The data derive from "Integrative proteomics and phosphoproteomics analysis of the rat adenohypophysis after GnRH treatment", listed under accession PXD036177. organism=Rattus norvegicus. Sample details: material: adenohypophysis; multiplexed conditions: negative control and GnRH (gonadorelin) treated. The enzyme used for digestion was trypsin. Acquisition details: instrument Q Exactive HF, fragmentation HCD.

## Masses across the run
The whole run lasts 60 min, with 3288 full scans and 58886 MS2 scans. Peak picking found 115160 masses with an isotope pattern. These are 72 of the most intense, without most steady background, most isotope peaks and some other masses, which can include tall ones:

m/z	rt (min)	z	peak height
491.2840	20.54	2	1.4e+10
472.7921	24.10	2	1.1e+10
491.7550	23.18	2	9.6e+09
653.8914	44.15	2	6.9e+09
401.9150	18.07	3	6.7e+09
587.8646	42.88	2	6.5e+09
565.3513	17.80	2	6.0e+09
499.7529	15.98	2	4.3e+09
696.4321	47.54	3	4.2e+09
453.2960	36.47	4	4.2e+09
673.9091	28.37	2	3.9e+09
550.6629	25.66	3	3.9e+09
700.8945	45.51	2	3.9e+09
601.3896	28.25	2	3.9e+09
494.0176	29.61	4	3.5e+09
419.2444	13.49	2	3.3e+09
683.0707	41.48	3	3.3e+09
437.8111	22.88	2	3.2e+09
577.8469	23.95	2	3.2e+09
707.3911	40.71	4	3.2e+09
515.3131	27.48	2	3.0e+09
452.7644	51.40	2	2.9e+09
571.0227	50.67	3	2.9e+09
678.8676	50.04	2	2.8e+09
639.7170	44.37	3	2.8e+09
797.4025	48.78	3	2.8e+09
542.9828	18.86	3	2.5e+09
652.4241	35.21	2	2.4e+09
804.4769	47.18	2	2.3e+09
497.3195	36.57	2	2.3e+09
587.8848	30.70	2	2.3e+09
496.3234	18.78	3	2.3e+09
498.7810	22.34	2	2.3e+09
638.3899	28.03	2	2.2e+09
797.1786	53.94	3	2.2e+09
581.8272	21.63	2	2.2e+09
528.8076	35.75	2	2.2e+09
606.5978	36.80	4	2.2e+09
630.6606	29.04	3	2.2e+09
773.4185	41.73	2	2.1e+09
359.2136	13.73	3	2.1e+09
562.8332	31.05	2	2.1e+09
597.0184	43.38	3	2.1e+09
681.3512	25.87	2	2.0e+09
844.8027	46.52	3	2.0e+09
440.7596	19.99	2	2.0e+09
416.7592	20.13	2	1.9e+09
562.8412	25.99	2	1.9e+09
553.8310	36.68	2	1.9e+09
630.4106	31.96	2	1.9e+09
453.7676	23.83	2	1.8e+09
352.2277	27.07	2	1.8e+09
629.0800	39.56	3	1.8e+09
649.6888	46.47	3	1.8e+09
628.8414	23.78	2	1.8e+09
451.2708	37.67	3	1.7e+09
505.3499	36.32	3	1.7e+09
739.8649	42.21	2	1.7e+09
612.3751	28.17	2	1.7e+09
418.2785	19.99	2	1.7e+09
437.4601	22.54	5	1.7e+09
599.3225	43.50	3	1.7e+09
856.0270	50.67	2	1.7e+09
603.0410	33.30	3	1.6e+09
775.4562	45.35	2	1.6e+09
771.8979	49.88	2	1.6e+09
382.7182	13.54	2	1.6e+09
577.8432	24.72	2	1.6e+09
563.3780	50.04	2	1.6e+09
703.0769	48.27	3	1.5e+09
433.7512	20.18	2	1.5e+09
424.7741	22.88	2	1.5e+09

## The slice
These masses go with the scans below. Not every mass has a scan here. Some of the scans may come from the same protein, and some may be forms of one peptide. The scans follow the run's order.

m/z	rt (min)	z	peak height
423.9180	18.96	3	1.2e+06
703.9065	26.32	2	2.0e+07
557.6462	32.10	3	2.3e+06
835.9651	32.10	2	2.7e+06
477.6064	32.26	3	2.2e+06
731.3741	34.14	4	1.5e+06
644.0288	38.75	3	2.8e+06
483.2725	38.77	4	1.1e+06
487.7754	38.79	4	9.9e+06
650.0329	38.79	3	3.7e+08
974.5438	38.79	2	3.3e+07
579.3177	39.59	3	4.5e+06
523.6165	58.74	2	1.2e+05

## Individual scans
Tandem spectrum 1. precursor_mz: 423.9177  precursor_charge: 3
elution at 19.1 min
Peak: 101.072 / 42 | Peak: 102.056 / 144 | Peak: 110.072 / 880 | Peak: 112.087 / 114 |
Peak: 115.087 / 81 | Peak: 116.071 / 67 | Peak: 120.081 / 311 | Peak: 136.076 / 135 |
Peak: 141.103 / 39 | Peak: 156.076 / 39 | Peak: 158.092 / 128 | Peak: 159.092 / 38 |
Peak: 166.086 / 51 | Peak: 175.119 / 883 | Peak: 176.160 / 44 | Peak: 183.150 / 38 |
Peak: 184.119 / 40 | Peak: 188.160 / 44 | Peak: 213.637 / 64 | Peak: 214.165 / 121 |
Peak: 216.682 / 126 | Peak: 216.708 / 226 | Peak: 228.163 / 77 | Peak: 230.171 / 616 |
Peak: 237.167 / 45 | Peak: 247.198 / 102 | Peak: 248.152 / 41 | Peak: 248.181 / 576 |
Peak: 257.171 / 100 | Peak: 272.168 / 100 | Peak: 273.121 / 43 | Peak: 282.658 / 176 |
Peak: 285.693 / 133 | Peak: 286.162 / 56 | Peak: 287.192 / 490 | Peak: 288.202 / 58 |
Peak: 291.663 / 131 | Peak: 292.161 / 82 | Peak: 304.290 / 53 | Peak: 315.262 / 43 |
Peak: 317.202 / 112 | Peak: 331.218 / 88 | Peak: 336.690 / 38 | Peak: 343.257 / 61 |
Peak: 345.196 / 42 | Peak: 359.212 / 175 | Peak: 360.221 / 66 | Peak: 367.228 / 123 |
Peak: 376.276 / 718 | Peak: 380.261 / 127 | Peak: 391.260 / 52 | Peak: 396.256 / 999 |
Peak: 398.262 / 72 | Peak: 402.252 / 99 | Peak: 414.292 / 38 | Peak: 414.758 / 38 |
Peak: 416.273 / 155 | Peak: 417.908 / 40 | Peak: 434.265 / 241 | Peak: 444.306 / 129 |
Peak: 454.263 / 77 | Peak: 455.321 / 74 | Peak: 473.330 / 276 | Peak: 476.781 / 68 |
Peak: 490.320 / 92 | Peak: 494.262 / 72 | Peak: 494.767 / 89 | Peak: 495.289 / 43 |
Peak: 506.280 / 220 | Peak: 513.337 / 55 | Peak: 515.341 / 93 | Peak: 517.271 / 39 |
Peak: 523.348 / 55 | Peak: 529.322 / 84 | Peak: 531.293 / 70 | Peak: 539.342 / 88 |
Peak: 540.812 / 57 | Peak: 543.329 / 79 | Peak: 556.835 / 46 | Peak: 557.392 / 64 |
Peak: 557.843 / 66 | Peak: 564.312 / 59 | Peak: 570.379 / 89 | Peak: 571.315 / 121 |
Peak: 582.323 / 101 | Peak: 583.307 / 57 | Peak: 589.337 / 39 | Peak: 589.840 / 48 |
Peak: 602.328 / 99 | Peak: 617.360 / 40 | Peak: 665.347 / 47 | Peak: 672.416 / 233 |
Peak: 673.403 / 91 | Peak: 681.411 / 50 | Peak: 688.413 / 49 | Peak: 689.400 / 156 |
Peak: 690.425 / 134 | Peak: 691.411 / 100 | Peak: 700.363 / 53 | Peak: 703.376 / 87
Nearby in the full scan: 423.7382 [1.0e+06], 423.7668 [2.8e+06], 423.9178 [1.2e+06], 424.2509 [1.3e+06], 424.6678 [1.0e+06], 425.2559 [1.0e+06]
ID: [TMT6plex]-GFHEPPK[TMT6plex]
Match probability: 98%
Protein: Ubiquitin carboxyl-terminal hydrolase 25 (Usp25, A0A8I5ZPF8)
Fragment assignments:
102.056	immonium E
110.072	immonium H
120.081	immonium F
230.171	whole tag
237.167	y2²⁺
285.693	y3²⁺
286.162	b3²⁺
287.192	b1
376.276	y1
417.908	precursor-H2O³⁺
434.265	b2
455.321	y2-H2O
473.330	y2
543.329	a3
570.379	y3
571.315	b3
681.411	y4-H2O
700.363	b4

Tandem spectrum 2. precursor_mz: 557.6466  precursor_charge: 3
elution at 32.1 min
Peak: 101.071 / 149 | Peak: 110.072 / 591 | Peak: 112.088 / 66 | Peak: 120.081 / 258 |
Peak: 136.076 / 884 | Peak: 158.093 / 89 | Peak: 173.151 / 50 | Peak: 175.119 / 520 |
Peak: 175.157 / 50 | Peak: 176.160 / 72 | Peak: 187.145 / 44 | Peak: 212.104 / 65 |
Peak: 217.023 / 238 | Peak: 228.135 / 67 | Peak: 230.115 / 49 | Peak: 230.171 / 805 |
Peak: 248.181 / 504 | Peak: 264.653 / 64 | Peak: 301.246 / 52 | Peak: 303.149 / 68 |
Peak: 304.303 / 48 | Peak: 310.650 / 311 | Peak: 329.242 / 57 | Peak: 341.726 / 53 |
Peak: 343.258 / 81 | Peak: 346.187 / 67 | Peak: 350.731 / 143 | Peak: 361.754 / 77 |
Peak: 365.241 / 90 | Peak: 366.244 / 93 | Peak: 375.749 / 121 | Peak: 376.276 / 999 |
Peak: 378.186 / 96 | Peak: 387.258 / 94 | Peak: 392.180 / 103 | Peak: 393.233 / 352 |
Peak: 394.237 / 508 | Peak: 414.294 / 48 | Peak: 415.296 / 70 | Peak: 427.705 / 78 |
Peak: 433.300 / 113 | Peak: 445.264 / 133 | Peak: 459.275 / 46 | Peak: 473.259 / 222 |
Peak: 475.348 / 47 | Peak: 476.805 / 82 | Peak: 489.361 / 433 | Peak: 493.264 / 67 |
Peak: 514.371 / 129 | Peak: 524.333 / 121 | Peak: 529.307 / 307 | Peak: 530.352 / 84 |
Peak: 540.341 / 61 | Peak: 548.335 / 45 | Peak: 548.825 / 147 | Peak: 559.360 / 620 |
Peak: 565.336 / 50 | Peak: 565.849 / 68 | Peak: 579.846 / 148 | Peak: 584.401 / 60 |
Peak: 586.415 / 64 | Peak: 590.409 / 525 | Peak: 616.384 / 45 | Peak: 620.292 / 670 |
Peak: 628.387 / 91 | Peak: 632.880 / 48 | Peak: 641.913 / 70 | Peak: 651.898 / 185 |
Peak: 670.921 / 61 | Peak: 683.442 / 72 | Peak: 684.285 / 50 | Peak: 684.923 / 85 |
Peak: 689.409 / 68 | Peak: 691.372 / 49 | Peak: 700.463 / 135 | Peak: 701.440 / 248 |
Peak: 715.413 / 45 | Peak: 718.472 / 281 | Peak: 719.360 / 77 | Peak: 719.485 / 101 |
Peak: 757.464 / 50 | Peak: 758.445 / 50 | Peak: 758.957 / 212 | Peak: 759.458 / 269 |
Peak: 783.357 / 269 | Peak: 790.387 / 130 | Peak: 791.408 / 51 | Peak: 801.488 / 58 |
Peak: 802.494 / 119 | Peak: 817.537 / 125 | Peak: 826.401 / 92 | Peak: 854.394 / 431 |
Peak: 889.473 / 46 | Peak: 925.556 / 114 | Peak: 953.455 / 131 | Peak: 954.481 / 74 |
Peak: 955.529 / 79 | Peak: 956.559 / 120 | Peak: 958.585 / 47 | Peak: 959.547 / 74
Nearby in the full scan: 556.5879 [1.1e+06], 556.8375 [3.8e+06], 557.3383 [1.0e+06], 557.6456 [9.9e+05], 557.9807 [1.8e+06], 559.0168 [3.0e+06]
ID: [TMT6plex]-ENM[Oxidation]YAVQTLK[TMT6plex]
Match probability: 99%
Protein: Epsin-1 (Epn1, O88339)
Fragment assignments:
101.071	immonium Q
136.076	immonium Y
230.171	whole tag
350.731	y4-H2O²⁺
376.276	y1
445.264	a2
473.259	b2
489.361	y2
590.409	y3
620.292	b3
700.463	y4-H2O
701.440	y4-NH3
718.472	y4
719.360	b4-CH4SO
783.357	b4
817.537	y5
826.401	a5
854.394	b5
953.455	b6

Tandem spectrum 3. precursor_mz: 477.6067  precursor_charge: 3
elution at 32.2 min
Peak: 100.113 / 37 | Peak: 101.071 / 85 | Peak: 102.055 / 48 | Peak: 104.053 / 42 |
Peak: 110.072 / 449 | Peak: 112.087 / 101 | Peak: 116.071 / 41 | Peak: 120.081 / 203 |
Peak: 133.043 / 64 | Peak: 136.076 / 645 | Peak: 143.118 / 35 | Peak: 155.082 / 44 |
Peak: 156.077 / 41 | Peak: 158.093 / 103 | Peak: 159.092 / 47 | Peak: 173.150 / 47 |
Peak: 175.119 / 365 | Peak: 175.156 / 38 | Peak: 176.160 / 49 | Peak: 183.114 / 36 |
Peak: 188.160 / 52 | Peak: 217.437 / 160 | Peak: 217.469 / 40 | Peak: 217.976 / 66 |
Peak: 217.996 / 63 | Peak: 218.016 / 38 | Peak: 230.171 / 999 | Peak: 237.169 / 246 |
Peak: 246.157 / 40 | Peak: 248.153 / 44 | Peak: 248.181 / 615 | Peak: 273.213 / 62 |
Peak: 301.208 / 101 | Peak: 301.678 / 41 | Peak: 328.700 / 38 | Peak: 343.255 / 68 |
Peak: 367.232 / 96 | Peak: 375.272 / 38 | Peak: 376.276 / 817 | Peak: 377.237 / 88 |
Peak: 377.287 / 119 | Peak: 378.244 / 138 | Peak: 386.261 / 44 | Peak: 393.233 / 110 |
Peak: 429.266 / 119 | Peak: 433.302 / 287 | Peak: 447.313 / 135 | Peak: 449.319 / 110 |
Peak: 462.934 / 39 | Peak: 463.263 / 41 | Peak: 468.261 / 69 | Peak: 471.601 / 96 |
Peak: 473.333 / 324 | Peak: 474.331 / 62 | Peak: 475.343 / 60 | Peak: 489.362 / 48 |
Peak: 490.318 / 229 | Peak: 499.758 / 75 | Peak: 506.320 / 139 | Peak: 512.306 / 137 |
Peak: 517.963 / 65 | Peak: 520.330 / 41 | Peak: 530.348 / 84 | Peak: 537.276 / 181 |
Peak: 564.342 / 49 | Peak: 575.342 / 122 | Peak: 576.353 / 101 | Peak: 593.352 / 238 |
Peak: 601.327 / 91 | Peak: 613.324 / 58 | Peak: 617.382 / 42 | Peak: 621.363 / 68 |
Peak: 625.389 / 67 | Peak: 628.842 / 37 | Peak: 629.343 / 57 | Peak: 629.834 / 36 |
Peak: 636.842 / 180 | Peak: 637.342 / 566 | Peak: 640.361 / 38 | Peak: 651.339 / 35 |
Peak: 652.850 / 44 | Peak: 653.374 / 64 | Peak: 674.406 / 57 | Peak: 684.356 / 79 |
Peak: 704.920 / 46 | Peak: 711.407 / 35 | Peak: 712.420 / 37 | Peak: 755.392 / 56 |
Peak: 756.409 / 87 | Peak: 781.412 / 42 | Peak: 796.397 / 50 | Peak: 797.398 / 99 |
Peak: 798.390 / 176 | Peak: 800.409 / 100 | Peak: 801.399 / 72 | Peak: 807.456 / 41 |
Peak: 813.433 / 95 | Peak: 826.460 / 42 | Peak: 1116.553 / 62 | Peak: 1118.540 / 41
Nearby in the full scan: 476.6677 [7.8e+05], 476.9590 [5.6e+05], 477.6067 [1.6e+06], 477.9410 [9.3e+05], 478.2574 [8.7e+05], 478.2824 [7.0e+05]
ID: [TMT6plex]-YLSYGSGPK[TMT6plex] at M+1
Match probability: 90%
Protein: Ubiquitin carboxyl-terminal hydrolase 25 (Usp25, A0A8I5ZPF8)
Fragment assignments:
136.076	immonium Y
230.171	whole tag
237.169	y2²⁺
328.700	y5-H2O²⁺
376.276	y1
393.233	b1
471.601	precursor-NH3³⁺
473.333	y2
506.320	b2
530.348	y3
575.342	b3-H2O
593.352	b3
617.382	y4
674.406	y5
756.409	b4
813.433	b5

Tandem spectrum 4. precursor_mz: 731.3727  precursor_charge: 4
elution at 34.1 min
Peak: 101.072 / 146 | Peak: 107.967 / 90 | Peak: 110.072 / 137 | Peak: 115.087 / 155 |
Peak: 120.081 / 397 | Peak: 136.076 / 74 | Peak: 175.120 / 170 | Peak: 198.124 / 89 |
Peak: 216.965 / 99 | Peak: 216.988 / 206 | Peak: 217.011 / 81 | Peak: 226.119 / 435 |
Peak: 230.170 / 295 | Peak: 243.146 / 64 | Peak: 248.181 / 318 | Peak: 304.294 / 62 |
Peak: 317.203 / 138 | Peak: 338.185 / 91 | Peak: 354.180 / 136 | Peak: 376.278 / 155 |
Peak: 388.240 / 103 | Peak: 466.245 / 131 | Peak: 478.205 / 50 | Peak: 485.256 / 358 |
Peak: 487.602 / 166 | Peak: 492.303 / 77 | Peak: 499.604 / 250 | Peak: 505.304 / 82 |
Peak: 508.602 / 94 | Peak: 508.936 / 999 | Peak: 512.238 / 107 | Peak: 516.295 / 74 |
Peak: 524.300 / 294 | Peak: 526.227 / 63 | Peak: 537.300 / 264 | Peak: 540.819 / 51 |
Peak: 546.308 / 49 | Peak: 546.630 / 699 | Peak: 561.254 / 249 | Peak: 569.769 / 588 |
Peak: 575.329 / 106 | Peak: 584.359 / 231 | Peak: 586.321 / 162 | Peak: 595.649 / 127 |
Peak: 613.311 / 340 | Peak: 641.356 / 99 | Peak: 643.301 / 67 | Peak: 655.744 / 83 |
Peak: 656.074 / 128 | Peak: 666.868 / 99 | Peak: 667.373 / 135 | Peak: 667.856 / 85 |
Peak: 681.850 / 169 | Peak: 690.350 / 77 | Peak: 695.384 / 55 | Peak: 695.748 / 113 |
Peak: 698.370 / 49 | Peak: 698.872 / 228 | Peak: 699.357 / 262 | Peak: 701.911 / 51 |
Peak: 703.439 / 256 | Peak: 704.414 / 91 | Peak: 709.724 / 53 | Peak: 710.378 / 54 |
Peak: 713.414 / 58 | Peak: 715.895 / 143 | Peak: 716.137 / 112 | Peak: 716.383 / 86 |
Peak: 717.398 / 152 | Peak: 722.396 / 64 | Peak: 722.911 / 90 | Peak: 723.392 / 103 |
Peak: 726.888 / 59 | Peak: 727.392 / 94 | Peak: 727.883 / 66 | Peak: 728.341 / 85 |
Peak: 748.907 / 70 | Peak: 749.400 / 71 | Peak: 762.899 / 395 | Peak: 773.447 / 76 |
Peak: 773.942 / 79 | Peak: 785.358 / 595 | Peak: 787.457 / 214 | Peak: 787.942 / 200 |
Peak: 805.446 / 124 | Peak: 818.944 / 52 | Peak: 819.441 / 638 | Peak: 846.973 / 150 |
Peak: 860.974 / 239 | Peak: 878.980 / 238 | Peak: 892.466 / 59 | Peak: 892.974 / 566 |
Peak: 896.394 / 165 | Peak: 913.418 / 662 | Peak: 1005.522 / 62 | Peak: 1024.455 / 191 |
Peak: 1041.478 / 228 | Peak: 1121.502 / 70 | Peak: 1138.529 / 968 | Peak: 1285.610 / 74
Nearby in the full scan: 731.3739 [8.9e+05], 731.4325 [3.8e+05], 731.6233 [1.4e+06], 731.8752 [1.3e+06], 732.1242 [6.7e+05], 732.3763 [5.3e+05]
ID: [TMT6plex]-SPM[Oxidation]EK[TMT6plex]PHN[Deamidated]GALFPQQGDFQYR
Match probability: 85%
Next best: [TMT6plex]-SP[Oxidation]MEK[TMT6plex]PHN[Deamidated]GALFPQQGDFQYR (10%)
Protein: Solute carrier family 35 member E1 (Slc35e1, P0C6B1)
Fragment assignments for the first candidate:
101.072	immonium Q
110.072	immonium H
120.081	immonium F
136.076	immonium Y
175.120	y1
198.124	internal PQ-CO
226.119	internal PQ
230.170	whole tag
317.203	b1
338.185	y2
354.180	internal PQQ
466.245	y3
478.205	internal PHN[Deamidated]GA
485.256	b9³⁺
508.936	b10³⁺
512.238	y8-H2O²⁺
524.300	b5²⁺
526.227	internal PQQGD
546.630	b11³⁺
561.254	y9-NH3²⁺
569.769	y9²⁺
584.359	internal EK[TMT6plex]P
595.649	b12³⁺
613.311	y4
641.356	b7²⁺
643.301	y10²⁺
690.350	b8-NH3²⁺
698.872	b8²⁺
728.341	y5
762.899	b10²⁺
785.358	y6
819.441	b11²⁺
892.974	b12²⁺
896.394	y7-NH3
913.418	y7
1005.522	b14²⁺
1024.455	y8-NH3
1041.478	y8
1121.502	y9-NH3
1138.529	y9
1285.610	y10

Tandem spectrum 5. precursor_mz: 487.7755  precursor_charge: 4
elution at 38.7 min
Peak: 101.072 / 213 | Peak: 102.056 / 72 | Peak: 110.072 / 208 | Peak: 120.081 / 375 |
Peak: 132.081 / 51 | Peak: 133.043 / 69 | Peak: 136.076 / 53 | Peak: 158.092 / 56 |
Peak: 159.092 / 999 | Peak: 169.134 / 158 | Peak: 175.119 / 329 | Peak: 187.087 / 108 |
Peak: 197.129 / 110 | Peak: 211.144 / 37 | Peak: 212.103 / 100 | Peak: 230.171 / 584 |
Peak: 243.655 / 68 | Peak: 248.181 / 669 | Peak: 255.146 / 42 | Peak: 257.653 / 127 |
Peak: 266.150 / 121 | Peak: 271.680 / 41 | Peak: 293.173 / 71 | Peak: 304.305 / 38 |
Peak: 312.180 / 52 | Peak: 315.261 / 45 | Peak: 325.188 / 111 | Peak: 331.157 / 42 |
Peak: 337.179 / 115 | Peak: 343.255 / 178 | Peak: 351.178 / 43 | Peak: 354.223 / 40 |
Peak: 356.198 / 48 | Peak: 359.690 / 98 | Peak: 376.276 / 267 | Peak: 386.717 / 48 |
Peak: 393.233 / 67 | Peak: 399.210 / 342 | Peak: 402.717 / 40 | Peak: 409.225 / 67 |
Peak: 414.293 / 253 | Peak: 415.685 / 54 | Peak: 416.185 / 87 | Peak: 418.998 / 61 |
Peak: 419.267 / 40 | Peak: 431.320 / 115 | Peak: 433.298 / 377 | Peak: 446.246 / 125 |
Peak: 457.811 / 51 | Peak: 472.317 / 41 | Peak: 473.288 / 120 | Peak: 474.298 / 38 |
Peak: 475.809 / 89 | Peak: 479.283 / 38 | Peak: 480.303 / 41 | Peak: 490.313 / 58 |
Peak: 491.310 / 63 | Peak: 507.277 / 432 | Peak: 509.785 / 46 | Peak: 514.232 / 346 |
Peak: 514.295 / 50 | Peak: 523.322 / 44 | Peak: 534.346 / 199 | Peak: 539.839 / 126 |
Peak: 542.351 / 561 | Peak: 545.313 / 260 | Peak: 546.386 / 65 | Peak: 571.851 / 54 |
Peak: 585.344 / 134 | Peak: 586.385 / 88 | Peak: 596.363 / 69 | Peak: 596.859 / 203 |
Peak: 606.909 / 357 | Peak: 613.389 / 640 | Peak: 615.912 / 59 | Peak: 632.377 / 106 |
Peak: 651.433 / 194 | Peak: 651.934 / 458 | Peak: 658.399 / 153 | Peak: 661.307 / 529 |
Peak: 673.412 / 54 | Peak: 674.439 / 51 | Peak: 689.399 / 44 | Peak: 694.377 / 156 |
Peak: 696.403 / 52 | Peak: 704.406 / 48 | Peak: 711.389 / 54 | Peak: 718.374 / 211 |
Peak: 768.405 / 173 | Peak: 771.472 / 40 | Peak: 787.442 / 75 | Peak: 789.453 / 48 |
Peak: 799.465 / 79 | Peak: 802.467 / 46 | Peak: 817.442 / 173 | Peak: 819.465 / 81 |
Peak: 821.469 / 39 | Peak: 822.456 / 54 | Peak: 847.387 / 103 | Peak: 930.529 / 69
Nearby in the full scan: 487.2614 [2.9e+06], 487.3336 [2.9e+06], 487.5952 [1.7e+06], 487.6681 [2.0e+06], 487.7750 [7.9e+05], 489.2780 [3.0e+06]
ID: [TMT6plex]-YNPNVLPVQC[Carbamidomethyl]TGK[TMT6plex]
Match probability: 90%
Protein: Sodium/potassium-transporting ATPase subunit beta-1 (Atp1b1, P07340)
Fragment assignments:
101.072	immonium Q
133.043	immonium C(cam)
136.076	immonium Y
230.171	whole tag
376.276	y1
393.233	b1
402.717	y5-H2O²⁺
433.298	y2
479.283	a2
507.277	b2
509.785	y7²⁺
534.346	y3
694.377	y4
718.374	b4
789.453	a5
817.442	b5
930.529	b6

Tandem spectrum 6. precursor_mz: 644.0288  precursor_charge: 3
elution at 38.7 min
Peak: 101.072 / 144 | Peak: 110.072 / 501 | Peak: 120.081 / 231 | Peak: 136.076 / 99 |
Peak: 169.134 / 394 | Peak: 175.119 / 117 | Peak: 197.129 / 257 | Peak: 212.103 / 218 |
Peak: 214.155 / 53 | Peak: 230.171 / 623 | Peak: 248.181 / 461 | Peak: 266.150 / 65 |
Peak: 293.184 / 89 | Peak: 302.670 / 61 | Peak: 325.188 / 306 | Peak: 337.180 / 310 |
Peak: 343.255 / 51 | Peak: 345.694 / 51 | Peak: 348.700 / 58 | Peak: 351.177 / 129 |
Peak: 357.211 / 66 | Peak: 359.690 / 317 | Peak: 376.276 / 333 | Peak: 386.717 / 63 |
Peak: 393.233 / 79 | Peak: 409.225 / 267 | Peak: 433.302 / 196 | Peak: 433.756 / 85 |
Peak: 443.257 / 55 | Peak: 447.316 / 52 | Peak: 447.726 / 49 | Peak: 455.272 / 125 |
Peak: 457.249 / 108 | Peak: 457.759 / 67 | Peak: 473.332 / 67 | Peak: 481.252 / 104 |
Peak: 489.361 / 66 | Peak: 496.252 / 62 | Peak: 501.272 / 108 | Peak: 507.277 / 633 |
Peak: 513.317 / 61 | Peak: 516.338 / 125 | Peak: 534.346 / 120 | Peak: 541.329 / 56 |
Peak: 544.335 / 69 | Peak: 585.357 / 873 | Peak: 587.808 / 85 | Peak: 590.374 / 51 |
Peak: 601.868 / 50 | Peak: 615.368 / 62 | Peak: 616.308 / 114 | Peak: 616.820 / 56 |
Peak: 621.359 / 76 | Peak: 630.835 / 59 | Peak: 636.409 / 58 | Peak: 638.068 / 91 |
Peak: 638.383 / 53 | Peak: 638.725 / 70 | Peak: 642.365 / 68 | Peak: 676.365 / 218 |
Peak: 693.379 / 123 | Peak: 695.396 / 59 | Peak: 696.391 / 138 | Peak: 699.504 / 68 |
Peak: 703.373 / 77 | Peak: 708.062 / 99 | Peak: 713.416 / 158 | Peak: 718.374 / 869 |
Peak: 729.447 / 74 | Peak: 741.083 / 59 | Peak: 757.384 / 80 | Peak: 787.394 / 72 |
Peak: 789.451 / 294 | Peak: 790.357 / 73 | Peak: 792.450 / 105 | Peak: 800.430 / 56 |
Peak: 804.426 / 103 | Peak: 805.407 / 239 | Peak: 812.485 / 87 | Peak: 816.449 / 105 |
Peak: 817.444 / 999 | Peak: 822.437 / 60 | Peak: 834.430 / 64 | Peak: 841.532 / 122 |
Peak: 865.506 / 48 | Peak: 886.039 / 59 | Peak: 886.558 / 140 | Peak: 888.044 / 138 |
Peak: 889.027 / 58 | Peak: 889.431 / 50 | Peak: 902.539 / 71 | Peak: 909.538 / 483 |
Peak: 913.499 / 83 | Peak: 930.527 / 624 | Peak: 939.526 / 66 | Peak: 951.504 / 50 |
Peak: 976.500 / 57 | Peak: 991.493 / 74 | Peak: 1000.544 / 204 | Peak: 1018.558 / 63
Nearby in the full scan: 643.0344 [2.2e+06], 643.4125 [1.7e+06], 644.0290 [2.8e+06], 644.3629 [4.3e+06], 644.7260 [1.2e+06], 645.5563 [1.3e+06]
ID: no peptide assigned

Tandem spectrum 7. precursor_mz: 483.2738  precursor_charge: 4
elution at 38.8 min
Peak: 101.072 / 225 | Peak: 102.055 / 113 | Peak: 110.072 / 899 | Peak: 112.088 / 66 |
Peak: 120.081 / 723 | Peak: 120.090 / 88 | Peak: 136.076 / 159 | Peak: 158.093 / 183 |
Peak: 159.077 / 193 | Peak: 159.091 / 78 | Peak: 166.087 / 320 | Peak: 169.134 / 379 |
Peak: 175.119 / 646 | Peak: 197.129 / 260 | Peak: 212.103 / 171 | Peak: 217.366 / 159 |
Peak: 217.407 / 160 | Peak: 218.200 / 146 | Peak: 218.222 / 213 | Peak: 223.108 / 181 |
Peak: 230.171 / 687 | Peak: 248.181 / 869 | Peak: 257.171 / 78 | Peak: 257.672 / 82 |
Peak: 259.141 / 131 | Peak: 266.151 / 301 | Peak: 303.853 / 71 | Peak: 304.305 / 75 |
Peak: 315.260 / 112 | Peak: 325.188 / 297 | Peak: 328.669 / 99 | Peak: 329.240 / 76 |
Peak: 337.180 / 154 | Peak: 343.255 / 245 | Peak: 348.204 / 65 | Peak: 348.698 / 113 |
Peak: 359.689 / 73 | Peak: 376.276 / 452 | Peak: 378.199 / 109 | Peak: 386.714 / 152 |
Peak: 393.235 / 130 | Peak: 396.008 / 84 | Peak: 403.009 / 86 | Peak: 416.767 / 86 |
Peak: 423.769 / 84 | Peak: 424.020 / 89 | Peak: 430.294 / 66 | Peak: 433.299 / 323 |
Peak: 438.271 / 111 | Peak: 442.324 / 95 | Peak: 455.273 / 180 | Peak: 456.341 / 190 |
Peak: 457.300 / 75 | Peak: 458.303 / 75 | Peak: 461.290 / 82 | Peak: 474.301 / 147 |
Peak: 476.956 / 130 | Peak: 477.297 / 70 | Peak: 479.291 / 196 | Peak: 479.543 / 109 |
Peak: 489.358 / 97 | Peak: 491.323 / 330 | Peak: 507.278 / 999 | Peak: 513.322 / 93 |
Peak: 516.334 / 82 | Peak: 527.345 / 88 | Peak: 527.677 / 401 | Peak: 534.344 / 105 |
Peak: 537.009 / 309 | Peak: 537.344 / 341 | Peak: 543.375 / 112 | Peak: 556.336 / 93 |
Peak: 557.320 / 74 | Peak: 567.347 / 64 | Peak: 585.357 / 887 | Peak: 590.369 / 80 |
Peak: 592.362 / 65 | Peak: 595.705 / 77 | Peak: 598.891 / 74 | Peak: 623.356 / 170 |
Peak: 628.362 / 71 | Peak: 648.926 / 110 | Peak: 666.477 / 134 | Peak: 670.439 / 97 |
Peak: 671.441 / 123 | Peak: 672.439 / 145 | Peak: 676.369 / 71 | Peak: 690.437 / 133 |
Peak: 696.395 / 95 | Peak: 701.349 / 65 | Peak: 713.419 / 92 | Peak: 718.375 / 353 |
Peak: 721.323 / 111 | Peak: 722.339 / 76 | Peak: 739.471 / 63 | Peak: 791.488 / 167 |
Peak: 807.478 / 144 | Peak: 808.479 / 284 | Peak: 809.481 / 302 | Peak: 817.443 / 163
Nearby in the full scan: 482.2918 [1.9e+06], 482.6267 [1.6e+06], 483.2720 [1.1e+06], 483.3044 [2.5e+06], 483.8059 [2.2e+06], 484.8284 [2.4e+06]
Relative to scan 5, this peptide measures about 18.01 Da lighter. Recurring here: that scan's b1, b2, b4, b5, y1 and y2. Moved by the same mass: that scan's y3 to 516.334, y4 to 676.369.
ID: [TMT6plex]-YNPNVLPVQC[Carbamidomethyl]T[Dehydrated]GK[TMT6plex]
Match probability: 80%
Protein: Sodium/potassium-transporting ATPase subunit beta-1 (Atp1b1, P07340), if the peptide is right
Fragment assignments:
101.072	immonium Q
136.076	immonium Y
230.171	whole tag
376.276	y1
393.235	b1
433.299	y2
507.278	b2
516.334	y3
557.320	y8²⁺
676.369	y4
701.349	b4-NH3
718.375	b4
817.443	b5

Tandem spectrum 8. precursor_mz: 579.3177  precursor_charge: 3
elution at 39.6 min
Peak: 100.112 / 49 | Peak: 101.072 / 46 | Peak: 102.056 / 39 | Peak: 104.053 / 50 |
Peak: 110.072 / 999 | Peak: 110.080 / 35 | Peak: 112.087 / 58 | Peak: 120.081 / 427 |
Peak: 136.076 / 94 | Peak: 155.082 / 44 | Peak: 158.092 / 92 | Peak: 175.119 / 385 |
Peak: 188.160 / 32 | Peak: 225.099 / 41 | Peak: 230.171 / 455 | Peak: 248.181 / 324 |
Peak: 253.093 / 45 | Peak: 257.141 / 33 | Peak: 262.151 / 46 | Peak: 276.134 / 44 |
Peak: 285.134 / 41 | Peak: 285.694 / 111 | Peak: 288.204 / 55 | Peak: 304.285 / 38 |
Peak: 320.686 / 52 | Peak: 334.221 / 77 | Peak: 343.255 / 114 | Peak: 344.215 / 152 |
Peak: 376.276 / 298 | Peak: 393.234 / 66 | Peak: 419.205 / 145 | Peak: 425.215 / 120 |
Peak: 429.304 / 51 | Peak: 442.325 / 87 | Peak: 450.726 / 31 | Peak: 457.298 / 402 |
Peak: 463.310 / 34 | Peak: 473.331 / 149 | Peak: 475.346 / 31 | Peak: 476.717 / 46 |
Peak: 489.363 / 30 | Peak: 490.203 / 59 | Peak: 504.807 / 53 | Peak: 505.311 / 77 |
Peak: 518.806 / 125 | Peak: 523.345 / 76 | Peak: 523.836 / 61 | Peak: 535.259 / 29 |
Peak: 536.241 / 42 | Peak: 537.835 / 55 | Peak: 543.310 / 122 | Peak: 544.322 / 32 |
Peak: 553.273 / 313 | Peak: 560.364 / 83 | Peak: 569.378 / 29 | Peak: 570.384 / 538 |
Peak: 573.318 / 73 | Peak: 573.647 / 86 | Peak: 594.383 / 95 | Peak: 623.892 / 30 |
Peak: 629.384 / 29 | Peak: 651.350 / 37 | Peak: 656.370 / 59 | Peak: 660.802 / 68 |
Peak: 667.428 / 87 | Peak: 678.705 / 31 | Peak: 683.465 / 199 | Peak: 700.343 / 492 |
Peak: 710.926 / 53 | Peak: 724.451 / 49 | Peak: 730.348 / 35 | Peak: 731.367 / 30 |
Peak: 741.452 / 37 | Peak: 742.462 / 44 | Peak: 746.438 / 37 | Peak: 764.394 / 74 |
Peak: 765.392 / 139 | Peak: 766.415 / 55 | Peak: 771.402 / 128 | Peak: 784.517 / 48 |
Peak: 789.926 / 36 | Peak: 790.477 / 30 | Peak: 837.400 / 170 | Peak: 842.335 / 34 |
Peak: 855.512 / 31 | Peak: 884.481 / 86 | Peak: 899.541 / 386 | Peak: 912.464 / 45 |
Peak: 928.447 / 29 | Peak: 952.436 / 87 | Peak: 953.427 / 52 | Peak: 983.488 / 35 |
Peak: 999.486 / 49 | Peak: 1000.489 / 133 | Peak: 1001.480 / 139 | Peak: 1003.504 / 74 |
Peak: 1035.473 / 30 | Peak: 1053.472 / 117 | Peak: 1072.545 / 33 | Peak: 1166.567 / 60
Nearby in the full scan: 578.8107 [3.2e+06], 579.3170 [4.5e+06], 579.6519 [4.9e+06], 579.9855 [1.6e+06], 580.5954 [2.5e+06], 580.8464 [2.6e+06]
ID: [TMT6plex]-NILLTDHFQYSR
Match probability: 99%
Protein: Solute carrier family 35 member E1 (Slc35e1, P0C6B1)
Fragment assignments:
101.072	immonium Q
110.072	immonium H
112.087	immonium R-NH3
120.081	immonium F
136.076	immonium Y
158.092	y1-NH3
175.119	y1
225.099	internal DH-CO
230.171	whole tag
253.093	internal DH
257.141	internal HF-CO
262.151	y2
276.134	internal FQ
285.134	internal HF
344.215	b1
419.205	y6²⁺
425.215	y3
429.304	a2
457.298	b2
476.717	y7²⁺
518.806	b7²⁺
535.259	y4-H2O
536.241	y4-NH3
553.273	y4
570.384	b3
573.318	precursor-H2O³⁺
573.647	precursor-NH3³⁺
656.370	b9²⁺
683.465	b4
700.343	y5
784.517	b5
837.400	y6
899.541	b6
952.436	y7
1035.473	y8-H2O
1053.472	y8
1166.567	y9

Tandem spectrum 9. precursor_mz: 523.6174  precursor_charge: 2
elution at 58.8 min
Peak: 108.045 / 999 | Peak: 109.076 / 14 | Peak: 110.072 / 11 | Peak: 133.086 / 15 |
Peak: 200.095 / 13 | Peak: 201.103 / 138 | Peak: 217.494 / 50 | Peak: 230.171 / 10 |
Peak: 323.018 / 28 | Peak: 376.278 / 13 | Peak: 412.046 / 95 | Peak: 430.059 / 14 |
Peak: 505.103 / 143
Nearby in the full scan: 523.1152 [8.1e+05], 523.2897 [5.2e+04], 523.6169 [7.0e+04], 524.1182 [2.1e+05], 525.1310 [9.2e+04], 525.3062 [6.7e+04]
ID: unknown

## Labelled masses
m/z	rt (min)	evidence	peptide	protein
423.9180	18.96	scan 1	[TMT6plex]-GFHEPPK[TMT6plex]	Usp25
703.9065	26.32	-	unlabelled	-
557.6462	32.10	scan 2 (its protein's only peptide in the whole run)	[TMT6plex]-ENM[Oxidation]YAVQTLK[TMT6plex]	Epn1 (rests on one peptide)
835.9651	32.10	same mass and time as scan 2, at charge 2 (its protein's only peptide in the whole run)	[TMT6plex]-ENM[Oxidation]YAVQTLK[TMT6plex]	Epn1 (rests on one peptide)
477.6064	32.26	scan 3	[TMT6plex]-YLSYGSGPK[TMT6plex] at M+1	Usp25
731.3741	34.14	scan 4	[TMT6plex]-SPM[Oxidation]EK[TMT6plex]PHN[Deamidated]GALFPQQGDFQYR (site uncertain)	Slc35e1
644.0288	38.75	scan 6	unlabelled	-
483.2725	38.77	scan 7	[TMT6plex]-YNPNVLPVQC[Carbamidomethyl]T[Dehydrated]GK[TMT6plex] (uncertain)	Atp1b1, if the peptide is right
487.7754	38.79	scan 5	[TMT6plex]-YNPNVLPVQC[Carbamidomethyl]TGK[TMT6plex]	Atp1b1
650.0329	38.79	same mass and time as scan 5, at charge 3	[TMT6plex]-YNPNVLPVQC[Carbamidomethyl]TGK[TMT6plex]	Atp1b1
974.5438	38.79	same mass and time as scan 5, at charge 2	[TMT6plex]-YNPNVLPVQC[Carbamidomethyl]TGK[TMT6plex]	Atp1b1
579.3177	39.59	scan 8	[TMT6plex]-NILLTDHFQYSR	Slc35e1
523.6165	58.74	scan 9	unlabelled	-

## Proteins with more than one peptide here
- Scans 1 and 3: 2 peptides of Ubiquitin carboxyl-terminal hydrolase 25 (Usp25, A0A8I5ZPF8). These scans cover residues 437-445 and 1091-1097 of its 1125 residues.
- Scans 4 and 8: 2 peptides of Solute carrier family 35 member E1 (Slc35e1, P0C6B1). These scans cover residues 363-395 of its 409 residues.